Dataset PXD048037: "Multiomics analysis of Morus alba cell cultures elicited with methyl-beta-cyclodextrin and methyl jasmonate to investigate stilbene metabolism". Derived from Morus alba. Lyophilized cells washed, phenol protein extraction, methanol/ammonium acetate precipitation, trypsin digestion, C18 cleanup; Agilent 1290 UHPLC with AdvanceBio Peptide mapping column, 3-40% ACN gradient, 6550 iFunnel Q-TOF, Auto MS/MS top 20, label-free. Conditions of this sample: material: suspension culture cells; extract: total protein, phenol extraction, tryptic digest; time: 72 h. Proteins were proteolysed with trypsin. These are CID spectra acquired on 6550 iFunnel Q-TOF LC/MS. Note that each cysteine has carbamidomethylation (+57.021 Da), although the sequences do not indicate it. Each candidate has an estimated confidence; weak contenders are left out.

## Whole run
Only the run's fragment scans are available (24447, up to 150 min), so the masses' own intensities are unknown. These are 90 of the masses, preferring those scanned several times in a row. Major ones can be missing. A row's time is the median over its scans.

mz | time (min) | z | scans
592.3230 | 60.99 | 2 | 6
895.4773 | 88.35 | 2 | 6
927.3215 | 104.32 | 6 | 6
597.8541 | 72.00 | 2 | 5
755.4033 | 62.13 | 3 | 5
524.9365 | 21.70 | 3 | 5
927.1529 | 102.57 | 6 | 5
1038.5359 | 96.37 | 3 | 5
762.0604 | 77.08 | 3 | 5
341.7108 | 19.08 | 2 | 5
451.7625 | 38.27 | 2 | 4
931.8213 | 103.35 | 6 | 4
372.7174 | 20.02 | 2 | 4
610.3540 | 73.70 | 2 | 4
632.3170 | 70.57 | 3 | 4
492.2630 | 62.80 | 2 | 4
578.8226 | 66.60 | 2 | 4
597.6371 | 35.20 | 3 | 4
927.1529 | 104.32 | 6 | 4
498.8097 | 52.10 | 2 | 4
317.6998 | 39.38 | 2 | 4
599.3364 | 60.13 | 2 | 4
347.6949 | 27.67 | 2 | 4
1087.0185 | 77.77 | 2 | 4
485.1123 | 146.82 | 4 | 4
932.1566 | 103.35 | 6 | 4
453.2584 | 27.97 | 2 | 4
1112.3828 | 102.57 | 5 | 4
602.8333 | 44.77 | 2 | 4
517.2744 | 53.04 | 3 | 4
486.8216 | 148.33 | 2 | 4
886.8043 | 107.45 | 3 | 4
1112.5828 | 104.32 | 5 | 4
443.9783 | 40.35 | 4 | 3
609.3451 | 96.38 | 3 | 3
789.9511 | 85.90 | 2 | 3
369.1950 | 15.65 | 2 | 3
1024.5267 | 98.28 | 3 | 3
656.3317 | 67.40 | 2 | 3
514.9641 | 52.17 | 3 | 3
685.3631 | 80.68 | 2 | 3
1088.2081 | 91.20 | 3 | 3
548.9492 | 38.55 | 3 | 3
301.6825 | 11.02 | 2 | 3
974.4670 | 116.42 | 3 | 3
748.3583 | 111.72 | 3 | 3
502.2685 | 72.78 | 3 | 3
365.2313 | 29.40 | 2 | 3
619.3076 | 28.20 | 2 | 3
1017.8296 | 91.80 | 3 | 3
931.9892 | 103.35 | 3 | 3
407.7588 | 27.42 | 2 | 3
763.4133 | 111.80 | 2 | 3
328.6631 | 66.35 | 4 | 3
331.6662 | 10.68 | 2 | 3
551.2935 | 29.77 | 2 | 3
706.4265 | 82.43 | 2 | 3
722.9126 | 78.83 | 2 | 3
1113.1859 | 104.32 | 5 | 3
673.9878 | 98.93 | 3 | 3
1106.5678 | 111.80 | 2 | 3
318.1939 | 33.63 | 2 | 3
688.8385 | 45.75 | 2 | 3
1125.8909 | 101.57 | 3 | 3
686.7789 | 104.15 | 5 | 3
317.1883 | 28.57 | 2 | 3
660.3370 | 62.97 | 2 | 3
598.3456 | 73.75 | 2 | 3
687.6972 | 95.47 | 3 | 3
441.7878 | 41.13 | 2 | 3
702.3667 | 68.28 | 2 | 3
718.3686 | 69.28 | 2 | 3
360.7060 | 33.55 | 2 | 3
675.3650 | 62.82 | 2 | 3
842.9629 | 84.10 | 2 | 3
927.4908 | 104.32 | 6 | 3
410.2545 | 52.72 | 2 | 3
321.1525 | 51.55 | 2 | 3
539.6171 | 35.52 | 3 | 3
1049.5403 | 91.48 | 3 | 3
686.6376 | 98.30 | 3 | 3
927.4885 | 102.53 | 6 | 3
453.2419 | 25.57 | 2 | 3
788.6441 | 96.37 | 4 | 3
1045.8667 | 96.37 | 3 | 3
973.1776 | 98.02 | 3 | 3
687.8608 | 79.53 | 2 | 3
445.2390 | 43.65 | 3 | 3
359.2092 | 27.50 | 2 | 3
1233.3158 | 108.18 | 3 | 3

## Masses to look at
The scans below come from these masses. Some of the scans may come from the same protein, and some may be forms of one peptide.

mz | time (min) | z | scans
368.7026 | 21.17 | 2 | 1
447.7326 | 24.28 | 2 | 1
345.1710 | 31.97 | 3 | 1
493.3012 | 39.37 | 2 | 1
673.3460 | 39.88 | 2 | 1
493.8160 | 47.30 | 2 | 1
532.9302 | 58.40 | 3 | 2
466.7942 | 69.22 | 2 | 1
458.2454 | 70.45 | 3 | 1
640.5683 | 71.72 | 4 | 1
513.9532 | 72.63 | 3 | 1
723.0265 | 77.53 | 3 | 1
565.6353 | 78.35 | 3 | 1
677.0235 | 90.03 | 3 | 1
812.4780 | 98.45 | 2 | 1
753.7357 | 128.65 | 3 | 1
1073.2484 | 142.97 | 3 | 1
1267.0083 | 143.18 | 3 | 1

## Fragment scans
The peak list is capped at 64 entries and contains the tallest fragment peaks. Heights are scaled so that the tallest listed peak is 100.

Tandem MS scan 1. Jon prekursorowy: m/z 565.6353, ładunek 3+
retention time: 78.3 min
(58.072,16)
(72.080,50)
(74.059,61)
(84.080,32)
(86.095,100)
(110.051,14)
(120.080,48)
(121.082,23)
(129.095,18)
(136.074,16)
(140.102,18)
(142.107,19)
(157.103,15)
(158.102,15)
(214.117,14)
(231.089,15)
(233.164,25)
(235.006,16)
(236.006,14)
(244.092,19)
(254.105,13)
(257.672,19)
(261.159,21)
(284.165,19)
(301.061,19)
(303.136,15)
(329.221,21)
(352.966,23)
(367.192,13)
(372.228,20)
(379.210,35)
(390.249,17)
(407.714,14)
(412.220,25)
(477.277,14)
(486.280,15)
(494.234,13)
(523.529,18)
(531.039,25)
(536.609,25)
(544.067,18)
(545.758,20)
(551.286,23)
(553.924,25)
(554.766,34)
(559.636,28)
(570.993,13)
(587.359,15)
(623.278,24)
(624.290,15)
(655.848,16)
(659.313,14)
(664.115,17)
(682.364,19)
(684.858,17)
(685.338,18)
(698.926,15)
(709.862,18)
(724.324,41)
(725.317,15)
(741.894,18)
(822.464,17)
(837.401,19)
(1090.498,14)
Likeliest peptide: IFVGGLPSSLTEDGFR [0.90]
Labelled peaks:
ion	m/z
immonium V	72.080
immonium T	74.059
immonium L/I	86.095
immonium F	120.080
internal VGG	214.117
a2	233.164
b2	261.159
y5-H2O++	303.136
y3	379.210
y4	494.234
y10-H2O++	545.758
y10++	554.766
b6	587.359
y5	623.278
y6	724.324
y7	837.401

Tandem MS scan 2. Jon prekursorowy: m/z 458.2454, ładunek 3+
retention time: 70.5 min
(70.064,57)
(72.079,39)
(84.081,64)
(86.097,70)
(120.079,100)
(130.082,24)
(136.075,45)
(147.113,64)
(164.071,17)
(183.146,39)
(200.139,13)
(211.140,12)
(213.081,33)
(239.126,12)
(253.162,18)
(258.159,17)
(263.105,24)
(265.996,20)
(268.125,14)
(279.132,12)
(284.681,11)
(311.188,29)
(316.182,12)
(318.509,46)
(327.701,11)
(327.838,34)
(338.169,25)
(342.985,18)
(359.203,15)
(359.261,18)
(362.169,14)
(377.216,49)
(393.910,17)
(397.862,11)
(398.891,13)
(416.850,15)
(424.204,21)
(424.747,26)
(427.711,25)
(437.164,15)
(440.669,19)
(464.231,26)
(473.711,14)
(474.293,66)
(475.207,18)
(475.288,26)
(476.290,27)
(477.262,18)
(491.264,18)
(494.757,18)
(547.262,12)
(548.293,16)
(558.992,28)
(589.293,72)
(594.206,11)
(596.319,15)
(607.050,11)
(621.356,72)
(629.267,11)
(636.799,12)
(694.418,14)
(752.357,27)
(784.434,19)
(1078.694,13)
Likeliest peptide: KTFPDYFDVLK [0.99]
Labelled peaks:
ion	m/z
immonium P	70.064
immonium V	72.079
immonium K-NH3	84.081
immonium L/I	86.097
immonium F	120.079
immonium Y	136.075
y1	147.113
y5++	311.188
b3-H2O	359.203
y3	359.261
internal FDV	362.169
b3	377.216
y4	474.293
b5	589.293
y5	621.356
b6	752.357
y6	784.434

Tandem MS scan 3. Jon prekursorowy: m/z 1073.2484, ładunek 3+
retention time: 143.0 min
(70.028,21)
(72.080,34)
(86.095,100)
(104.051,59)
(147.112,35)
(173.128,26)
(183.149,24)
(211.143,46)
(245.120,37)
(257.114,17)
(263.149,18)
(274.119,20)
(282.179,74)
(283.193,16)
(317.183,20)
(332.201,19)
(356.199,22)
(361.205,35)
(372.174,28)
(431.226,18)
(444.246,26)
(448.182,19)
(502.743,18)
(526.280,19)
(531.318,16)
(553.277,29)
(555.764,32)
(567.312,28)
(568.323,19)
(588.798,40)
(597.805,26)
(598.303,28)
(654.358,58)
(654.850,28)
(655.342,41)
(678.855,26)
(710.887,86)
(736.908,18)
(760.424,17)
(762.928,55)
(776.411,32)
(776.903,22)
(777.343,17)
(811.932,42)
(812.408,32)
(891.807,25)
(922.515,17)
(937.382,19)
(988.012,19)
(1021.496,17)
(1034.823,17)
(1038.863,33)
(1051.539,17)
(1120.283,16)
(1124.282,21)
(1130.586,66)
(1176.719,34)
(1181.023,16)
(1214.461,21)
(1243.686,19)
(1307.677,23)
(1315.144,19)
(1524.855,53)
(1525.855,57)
Likeliest peptide: LSGSVSSQYLTALLMAAPLALGDIEIEIVDK [0.60]; alternatively other [0.40]
Labelled peaks:
ion	m/z
immonium V	72.080
immonium L/I	86.095
immonium M	104.051
y1	147.112
a2	173.128
internal MAA	274.119
internal APL	282.179
y3	361.205
internal EIE	372.174
b5	444.246
internal PLALGD	567.312
y14++	762.928
y10	1130.586
y11	1243.686
b13	1307.677
y14	1524.855
y14 M+1	1525.855

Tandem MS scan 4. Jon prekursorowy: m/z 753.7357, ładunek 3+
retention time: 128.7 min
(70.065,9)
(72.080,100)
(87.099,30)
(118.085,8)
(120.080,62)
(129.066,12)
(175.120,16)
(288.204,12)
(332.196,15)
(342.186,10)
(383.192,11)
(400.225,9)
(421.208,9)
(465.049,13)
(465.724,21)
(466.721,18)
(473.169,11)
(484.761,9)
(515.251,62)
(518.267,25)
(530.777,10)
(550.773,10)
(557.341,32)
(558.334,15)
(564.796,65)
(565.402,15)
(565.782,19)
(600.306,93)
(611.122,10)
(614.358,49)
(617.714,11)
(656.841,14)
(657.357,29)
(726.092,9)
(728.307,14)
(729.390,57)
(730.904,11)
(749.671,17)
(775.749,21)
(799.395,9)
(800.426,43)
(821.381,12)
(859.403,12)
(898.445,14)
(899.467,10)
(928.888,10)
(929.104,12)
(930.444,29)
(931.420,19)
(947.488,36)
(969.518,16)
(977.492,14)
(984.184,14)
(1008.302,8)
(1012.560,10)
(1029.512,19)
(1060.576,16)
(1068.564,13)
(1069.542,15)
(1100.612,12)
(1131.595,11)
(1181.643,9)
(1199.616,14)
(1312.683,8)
Likeliest peptide: MPDVAMTLAVVALFADGPTAIR [0.99]
Labelled peaks:
ion	m/z
immonium P	70.065
immonium V	72.080
immonium F	120.080
y1	175.120
y2	288.204
internal ALF	332.196
internal PDVA	383.192
y5	557.341
y6	614.358
b7-H2O	728.307
y7	729.390
y8	800.426
b8	859.403
b9	930.444
y9	947.488
b10	1029.512
y10	1060.576
b12	1199.616
b13	1312.683

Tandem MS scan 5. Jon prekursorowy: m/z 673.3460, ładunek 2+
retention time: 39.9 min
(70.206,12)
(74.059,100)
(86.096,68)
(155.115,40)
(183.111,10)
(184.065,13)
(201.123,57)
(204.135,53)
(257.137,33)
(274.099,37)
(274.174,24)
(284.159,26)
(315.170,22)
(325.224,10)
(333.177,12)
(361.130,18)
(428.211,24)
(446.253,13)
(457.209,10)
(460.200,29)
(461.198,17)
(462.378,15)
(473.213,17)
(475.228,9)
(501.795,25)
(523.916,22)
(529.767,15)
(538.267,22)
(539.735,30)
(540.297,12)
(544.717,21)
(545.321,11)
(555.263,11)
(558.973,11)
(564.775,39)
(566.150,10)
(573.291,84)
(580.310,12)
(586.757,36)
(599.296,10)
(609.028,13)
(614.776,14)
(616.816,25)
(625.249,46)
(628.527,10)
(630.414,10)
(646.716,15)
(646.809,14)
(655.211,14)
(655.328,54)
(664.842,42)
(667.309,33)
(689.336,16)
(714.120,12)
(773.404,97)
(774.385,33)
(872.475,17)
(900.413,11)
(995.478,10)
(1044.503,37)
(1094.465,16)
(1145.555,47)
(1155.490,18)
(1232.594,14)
Likeliest peptide: no confident match

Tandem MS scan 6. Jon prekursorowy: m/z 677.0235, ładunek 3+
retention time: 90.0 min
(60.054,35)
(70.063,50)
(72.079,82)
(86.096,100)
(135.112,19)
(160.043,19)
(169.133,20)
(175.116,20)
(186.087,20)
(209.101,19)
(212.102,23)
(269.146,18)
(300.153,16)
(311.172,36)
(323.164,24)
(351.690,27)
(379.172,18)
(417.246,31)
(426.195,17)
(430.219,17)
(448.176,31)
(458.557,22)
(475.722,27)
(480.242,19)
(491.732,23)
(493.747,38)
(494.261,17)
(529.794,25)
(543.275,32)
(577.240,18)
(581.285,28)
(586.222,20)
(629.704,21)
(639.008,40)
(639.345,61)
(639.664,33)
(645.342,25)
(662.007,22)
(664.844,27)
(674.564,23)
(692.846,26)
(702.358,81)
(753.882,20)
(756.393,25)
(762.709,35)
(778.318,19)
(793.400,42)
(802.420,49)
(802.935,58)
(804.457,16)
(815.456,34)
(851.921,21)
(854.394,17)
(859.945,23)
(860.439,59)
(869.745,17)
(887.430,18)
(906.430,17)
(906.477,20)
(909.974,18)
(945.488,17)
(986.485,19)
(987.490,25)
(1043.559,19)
Likeliest peptide: unknown

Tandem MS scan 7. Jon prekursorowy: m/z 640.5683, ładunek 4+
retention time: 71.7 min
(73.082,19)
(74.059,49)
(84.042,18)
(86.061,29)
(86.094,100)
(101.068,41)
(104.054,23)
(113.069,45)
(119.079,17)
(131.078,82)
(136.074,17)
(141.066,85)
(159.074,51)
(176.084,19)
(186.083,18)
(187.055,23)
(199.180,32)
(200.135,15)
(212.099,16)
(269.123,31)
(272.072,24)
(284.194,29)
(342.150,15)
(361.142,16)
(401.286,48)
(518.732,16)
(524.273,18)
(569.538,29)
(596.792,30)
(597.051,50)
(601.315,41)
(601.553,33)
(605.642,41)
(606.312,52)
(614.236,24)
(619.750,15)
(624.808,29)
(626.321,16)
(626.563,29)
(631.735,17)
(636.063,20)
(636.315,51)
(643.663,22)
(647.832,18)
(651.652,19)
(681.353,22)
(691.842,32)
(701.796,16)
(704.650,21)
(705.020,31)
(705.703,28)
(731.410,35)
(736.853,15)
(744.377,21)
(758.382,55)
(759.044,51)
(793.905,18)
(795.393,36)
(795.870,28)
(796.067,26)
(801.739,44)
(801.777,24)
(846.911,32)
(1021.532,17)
Likeliest peptide: GTQCANIVEHFGYTHLSAGDLLR [0.90]
Labelled peaks:
ion	m/z
immonium T	74.059
immonium L/I	86.094
immonium Y	136.074
b2-H2O	141.066
b2	159.074
b3-H2O	269.123
y3	401.286
y16+++	605.642
b6-H2O	614.236
prec-H2O++++	636.063
prec-NH3++++	636.315
y18+++	681.353
y19+++	705.020
y7	731.410
y20+++	758.382
y14++	793.905
y18++	1021.532

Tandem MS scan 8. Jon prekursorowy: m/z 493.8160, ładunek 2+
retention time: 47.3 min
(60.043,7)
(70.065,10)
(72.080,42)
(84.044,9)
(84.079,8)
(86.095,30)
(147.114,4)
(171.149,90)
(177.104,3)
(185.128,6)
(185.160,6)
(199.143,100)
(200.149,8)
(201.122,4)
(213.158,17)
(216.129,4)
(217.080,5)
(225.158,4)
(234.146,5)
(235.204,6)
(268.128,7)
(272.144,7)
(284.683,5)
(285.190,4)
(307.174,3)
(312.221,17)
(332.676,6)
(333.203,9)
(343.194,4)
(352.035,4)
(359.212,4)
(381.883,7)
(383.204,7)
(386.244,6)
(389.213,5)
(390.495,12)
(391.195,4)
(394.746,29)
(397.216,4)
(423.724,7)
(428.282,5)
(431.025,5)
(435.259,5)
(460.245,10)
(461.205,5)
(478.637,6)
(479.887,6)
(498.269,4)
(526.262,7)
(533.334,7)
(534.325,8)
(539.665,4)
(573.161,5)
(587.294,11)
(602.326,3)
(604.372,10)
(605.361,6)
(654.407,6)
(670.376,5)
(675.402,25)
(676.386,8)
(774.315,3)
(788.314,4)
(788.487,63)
Likeliest peptide: VVLAASIVSK [0.99]
Labelled peaks:
ion	m/z
immonium V	72.080
immonium L/I	86.095
y1	147.114
a2	171.149
internal LA	185.128
b2	199.143
b2 M+1	200.149
internal SI	201.122
internal VL	213.158
y2	234.146
y8++	394.746
y4-H2O	428.282
y5	533.334
y6	604.372
b7	654.407
y7	675.402
y8	788.487

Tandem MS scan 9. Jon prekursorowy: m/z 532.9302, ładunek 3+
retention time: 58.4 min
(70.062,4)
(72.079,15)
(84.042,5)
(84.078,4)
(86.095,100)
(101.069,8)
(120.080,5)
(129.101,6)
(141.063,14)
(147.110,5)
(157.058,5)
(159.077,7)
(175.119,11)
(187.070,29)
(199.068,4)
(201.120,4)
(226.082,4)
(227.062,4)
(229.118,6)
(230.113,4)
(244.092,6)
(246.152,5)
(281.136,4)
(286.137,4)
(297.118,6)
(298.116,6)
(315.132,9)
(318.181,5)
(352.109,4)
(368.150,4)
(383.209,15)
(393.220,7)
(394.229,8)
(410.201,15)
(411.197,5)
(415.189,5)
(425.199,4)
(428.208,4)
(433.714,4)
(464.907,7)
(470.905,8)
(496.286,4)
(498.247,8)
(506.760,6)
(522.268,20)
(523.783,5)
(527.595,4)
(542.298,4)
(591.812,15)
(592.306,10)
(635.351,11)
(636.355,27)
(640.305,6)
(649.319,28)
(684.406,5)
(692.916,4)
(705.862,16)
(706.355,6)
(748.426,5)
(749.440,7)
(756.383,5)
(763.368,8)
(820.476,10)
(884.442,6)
Likeliest peptide: ADIDGLQQELMHAR [0.99]
Labelled peaks:
ion	m/z
immonium L/I	86.095
a2	159.077
y1	175.119
b2	187.070
internal DI	229.118
y2	246.152
y3	383.209
b4	415.189
y7-H2O++	433.714
y8-NH3++	498.247
y8++	506.760
y10++	591.812
y11-H2O++	640.305
y11++	649.319
y12++	705.862
y6	756.383
y13++	763.368
y7	884.442

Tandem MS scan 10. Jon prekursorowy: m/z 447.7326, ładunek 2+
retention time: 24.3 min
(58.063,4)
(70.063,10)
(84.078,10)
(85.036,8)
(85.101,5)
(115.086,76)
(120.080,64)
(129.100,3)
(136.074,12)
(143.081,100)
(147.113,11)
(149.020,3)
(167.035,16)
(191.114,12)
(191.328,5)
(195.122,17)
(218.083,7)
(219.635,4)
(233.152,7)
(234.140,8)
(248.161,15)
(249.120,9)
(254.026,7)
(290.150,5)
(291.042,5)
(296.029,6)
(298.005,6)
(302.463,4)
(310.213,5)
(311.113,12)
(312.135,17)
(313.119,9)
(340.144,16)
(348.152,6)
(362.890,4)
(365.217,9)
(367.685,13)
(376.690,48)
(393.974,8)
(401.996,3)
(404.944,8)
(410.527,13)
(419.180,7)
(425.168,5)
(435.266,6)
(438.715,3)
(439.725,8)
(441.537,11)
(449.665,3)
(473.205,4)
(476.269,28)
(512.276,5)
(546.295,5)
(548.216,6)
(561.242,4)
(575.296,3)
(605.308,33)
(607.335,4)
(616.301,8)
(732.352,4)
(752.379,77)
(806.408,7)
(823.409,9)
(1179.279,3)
Likeliest peptide: AAFEEVTK [0.99]
Labelled peaks:
ion	m/z
a2	115.086
immonium F	120.080
b2	143.081
y1	147.113
y2	248.161
b3	290.150
internal AFE	348.152
y6-H2O++	367.685
y6++	376.690
y4	476.269
y5	605.308
y6	752.379
y7-NH3	806.408
y7	823.409

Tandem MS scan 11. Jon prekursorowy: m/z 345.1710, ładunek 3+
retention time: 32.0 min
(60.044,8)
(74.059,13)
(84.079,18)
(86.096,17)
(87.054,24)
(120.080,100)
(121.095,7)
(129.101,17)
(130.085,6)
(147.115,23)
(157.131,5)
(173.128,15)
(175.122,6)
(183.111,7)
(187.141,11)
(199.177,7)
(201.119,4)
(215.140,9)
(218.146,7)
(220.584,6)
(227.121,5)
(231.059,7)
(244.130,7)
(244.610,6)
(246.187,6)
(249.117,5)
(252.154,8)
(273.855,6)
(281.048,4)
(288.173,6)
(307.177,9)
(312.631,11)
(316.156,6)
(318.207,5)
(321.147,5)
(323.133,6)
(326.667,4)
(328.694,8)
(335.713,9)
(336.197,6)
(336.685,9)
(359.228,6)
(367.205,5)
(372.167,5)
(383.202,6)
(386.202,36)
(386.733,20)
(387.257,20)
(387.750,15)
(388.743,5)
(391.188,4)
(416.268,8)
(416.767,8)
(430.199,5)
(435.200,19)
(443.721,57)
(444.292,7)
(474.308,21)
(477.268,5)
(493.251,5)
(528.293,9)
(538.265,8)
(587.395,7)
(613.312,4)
Likeliest peptide: FDDKYFAK [0.98]
Labelled peaks:
ion	m/z
y1++	74.059
immonium K-NH3	84.079
immonium F	120.080
y1-H2O	129.101
y1-NH3	130.085
y1	147.115
y3++	183.111
y2-NH3	201.119
y2	218.146
b4-H2O++	244.610
y5++	328.694
y6++	386.202
b7-H2O++	435.200
y7++	443.721

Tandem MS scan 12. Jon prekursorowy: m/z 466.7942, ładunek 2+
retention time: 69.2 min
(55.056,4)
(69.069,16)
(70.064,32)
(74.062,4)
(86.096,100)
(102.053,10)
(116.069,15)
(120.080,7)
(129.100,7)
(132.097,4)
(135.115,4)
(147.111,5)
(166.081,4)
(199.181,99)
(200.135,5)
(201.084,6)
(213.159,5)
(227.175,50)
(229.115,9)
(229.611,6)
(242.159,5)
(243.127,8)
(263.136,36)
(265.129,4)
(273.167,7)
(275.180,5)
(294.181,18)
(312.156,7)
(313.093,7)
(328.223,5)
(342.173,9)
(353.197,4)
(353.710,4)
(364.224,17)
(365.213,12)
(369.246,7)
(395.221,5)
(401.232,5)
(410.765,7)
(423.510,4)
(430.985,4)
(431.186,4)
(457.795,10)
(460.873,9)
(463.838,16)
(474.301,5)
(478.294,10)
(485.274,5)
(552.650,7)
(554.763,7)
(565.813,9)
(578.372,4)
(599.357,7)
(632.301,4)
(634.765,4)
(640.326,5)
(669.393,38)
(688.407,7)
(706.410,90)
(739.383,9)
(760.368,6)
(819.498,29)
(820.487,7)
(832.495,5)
Likeliest peptide: ILEVLAFK [0.99]
Labelled peaks:
ion	m/z
immonium L/I	86.096
immonium E	102.053
immonium F	120.080
y1-H2O	129.100
y1	147.111
a2	199.181
internal VL	213.159
b2	227.175
y2	294.181
a3	328.223
y6++	353.710
y3	365.213
prec-H2O++	457.795
y4	478.294
y6-H2O	688.407
y6	706.410
y7	819.498

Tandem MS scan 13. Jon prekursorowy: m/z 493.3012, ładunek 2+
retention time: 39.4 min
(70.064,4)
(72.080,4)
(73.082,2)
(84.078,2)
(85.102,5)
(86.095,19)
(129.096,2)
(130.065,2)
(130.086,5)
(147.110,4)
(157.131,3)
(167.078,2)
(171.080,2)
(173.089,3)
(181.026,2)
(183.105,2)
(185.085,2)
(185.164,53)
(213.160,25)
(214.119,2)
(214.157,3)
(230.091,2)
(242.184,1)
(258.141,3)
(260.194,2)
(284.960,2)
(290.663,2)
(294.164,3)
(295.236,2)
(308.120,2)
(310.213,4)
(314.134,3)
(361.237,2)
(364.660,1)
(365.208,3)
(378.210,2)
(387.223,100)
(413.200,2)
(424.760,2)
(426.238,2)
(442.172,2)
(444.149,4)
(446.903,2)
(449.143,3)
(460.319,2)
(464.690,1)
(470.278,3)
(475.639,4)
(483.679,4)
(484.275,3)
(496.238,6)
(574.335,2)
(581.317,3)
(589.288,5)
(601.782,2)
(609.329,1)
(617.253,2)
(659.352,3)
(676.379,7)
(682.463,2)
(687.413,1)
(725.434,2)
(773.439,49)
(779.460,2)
Likeliest peptide: IVPSEVTIK [0.95]
Labelled peaks:
ion	m/z
immonium P	70.064
immonium V	72.080
immonium L/I	86.095
y1-NH3	130.086
y1	147.110
a2	185.164
b2	213.160
y2-H2O	242.184
y2	260.194
b3	310.213
internal PSE	314.134
y7++	387.223
internal VPSE	413.200
y4	460.319
y6-NH3	659.352
y6	676.379
y7	773.439

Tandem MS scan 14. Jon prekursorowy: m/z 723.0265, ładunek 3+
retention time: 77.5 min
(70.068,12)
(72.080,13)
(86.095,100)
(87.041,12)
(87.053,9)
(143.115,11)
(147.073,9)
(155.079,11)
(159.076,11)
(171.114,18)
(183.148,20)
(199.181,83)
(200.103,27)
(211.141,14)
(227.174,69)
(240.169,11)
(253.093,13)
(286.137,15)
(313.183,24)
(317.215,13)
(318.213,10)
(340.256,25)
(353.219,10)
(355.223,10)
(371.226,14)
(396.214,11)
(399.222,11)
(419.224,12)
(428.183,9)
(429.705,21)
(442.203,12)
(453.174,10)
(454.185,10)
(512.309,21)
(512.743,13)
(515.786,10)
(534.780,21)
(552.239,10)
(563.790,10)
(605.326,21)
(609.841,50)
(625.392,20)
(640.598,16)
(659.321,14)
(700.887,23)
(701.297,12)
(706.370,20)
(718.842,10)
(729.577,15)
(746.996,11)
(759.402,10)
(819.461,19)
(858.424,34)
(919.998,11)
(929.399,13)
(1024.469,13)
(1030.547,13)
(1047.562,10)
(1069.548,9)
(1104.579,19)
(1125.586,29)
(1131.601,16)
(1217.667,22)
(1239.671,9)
Likeliest peptide: DHAEVEFTIGPIPVDDDIGK [0.90]
Labelled peaks:
ion	m/z
immonium V	72.080
immonium L/I	86.095
b2	253.093
y3	317.215
y8++	429.705
b4	453.174
b9-H2O++	512.743
y10++	534.780
b5	552.239
y8	858.424
b8	929.399
b9-H2O	1024.469
y11	1125.586

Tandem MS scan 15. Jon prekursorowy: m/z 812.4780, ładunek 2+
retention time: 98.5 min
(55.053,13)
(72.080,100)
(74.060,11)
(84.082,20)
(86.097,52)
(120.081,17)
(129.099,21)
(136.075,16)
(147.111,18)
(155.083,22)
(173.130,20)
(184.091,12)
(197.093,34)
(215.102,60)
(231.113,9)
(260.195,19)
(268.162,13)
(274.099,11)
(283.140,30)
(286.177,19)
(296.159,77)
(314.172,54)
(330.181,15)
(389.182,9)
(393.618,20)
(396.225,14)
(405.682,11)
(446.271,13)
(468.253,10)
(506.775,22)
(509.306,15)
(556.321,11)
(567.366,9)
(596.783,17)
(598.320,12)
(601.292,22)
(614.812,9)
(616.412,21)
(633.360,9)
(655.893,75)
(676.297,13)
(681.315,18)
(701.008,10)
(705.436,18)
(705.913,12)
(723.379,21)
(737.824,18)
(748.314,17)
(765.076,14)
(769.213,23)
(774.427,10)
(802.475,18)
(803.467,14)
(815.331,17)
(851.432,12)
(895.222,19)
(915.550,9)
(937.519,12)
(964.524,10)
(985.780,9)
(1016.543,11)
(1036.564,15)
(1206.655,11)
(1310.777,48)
Likeliest peptide: (+42.01)-ATVPGQLIWEIVKK [0.99]
Labelled peaks:
ion	m/z
immonium V	72.080
immonium T	74.060
immonium K-NH3	84.082
immonium L/I	86.097
y1	147.111
internal PG	155.083
b2-H2O	197.093
b2	215.102
internal PGQ	283.140
a3	286.177
b3-H2O	296.159
b3	314.172
internal PGQL	396.225
b5	468.253
internal PGQLI	509.306
y5	616.412
y11++	655.893
y12++	705.436
y6	802.475
prec-H2O++	803.467
y7	915.550
y11	1310.777
Probable co-eluting peptide: FTVAELIQGGYWLK/2 at m/z 812.94, with y2 260.195, y3 446.271, y6 723.379, y7 851.432, y8 964.524, b10 1016.543, y10 1206.655

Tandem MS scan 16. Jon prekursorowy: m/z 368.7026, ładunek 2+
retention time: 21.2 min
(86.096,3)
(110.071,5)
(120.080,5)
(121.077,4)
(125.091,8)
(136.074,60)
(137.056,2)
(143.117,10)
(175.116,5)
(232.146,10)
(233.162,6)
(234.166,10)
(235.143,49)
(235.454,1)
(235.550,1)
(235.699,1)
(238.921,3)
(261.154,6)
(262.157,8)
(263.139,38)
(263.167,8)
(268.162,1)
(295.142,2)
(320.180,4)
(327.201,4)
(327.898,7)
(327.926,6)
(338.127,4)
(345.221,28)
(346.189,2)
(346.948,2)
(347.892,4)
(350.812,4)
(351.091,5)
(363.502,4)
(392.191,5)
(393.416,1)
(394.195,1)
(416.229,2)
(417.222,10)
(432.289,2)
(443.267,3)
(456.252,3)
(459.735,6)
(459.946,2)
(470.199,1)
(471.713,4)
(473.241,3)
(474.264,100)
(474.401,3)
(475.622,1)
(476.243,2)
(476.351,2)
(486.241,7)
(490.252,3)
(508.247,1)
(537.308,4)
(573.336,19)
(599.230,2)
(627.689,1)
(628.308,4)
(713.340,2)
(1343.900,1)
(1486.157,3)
Likeliest peptide: YVNVGGK [0.60]; alternatively other [0.40]
Labelled peaks:
ion	m/z
immonium Y	136.074
a2	235.143
y3	261.154
b2	263.139
y5	474.264
b4	476.243
y6	573.336

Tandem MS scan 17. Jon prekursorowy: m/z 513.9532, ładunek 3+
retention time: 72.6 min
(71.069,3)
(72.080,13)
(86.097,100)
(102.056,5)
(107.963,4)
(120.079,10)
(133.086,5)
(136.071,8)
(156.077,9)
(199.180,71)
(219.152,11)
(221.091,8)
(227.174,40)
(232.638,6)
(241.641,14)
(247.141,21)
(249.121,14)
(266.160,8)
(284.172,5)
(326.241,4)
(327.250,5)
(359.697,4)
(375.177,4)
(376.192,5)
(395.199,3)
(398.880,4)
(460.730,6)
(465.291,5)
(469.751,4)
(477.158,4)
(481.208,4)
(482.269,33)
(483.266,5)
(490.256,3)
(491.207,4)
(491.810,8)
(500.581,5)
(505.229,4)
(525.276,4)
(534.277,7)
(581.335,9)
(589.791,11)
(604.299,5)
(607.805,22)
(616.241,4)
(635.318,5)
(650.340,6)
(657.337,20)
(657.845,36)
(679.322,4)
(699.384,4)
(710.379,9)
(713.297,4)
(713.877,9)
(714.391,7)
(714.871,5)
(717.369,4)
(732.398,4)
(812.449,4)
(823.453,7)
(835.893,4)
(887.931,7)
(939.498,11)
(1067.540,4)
Likeliest peptide: LLVFEDLEVPTHK [0.99]
Labelled peaks:
ion	m/z
immonium V	72.080
immonium L/I	86.097
immonium E	102.056
immonium F	120.079
a2	199.180
b2	227.174
y4-H2O++	232.638
y4++	241.641
internal VF	247.141
y2-H2O	266.160
y2	284.172
b3	326.241
y8++	469.751
y4	482.269
internal VFED	491.207
internal FEDL	505.229
y9++	534.277
y5	581.335
y10++	607.805
y11++	657.337
y6	710.379
y12++	713.877
b6	717.369
b7-H2O	812.449
y7	823.453
y9	1067.540

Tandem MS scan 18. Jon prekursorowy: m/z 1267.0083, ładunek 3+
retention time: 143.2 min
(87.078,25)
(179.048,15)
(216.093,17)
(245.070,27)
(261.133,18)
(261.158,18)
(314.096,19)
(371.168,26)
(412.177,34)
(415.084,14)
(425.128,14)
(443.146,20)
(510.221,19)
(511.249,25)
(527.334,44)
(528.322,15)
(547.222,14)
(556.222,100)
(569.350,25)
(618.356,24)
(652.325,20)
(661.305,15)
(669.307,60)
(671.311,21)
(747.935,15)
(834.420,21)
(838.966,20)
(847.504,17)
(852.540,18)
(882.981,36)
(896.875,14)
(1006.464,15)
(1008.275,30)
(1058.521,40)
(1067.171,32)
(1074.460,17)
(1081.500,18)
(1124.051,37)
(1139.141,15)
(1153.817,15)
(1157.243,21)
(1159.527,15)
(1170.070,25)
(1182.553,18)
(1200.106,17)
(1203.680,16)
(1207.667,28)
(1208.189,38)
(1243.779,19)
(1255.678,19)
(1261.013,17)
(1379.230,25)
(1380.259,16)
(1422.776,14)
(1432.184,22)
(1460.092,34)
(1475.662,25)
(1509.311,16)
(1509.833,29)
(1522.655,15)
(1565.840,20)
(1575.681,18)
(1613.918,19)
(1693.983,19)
Likeliest peptide: (-17.03)-QSDEIILFIDEVHTLIGAGAAEGAIDAANILKPALAR [0.90]
Labelled peaks:
ion	m/z
b3	314.096
b4-H2O	425.128
b4	443.146
y5	527.334
b5	556.222
y11++	569.350
y12-NH3++	618.356
b6	669.307
y17-NH3++	838.966
y18++	882.981
y24++	1139.141
y25++	1207.667
prec-H2O+++	1261.013
y28++	1379.230
y30++	1509.311
y31++	1565.840
y32-NH3++	1613.918
y17	1693.983

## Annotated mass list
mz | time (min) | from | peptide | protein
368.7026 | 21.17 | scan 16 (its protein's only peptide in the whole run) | YVNVGGK (uncertain) | Ras-related protein RABC1 (W9QLZ7), if the peptide is right (rests on one peptide)
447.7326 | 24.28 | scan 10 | AAFEEVTK | UMP-CMP kinase (W9RFW9)
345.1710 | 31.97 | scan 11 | FDDKYFAK | 60S ribosomal protein L6 (W9SWB4)
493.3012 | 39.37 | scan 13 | IVPSEVTIK | UMP-CMP kinase (W9RFW9)
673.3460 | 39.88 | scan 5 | unknown | -
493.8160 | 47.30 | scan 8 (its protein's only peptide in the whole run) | VVLAASIVSK | Coatomer subunit delta (W9SBM6) (rests on one peptide)
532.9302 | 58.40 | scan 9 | ADIDGLQQELMHAR | Protein FLX-like 3 (W9SJA0)
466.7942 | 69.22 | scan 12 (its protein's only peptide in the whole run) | ILEVLAFK | U1 small nuclear ribonucleoprotein A (W9QF88) (rests on one peptide)
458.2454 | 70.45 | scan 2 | KTFPDYFDVLK | 3-phosphoshikimate 1-carboxyvinyltransferase (W9RXC5)
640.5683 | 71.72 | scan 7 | GTQCANIVEHFGYTHLSAGDLLR | UMP-CMP kinase (W9RFW9)
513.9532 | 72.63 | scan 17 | LLVFEDLEVPTHK | Large ribosomal subunit protein uL4m (W9R977)
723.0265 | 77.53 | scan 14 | DHAEVEFTIGPIPVDDDIGK | alpha-mannosidase (W9R0T3)
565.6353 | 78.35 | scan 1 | IFVGGLPSSLTEDGFR | DAZ-associated protein 1 (W9QSX8)
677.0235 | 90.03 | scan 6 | unknown | -
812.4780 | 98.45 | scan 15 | (+42.01)-ATVPGQLIWEIVKK | 60S ribosomal protein L28-1 (W9QUV3)
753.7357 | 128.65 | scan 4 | MPDVAMTLAVVALFADGPTAIR | 3-phosphoshikimate 1-carboxyvinyltransferase (W9RXC5)
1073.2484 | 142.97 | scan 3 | LSGSVSSQYLTALLMAAPLALGDIEIEIVDK (uncertain) | 3-phosphoshikimate 1-carboxyvinyltransferase (W9RXC5), if the peptide is right
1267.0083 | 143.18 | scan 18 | (-17.03)-QSDEIILFIDEVHTLIGAGAAEGAIDAANILKPALAR | Chaperone protein ClpC (W9R8X7)

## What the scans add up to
- Scans 2 and 4: 2 peptides of 3-phosphoshikimate 1-carboxyvinyltransferase (L484_025581, W9RXC5, Morus notabilis). These scans cover residues 410-431 and 510-520 of its 525 residues. Scan 3 may belong here too.
- Scans 7, 10 and 13: 3 peptides of UMP-CMP kinase (L484_023892, W9RFW9, Morus notabilis). These scans cover residues 35-57, 79-87 and 114-121 of its 234 residues.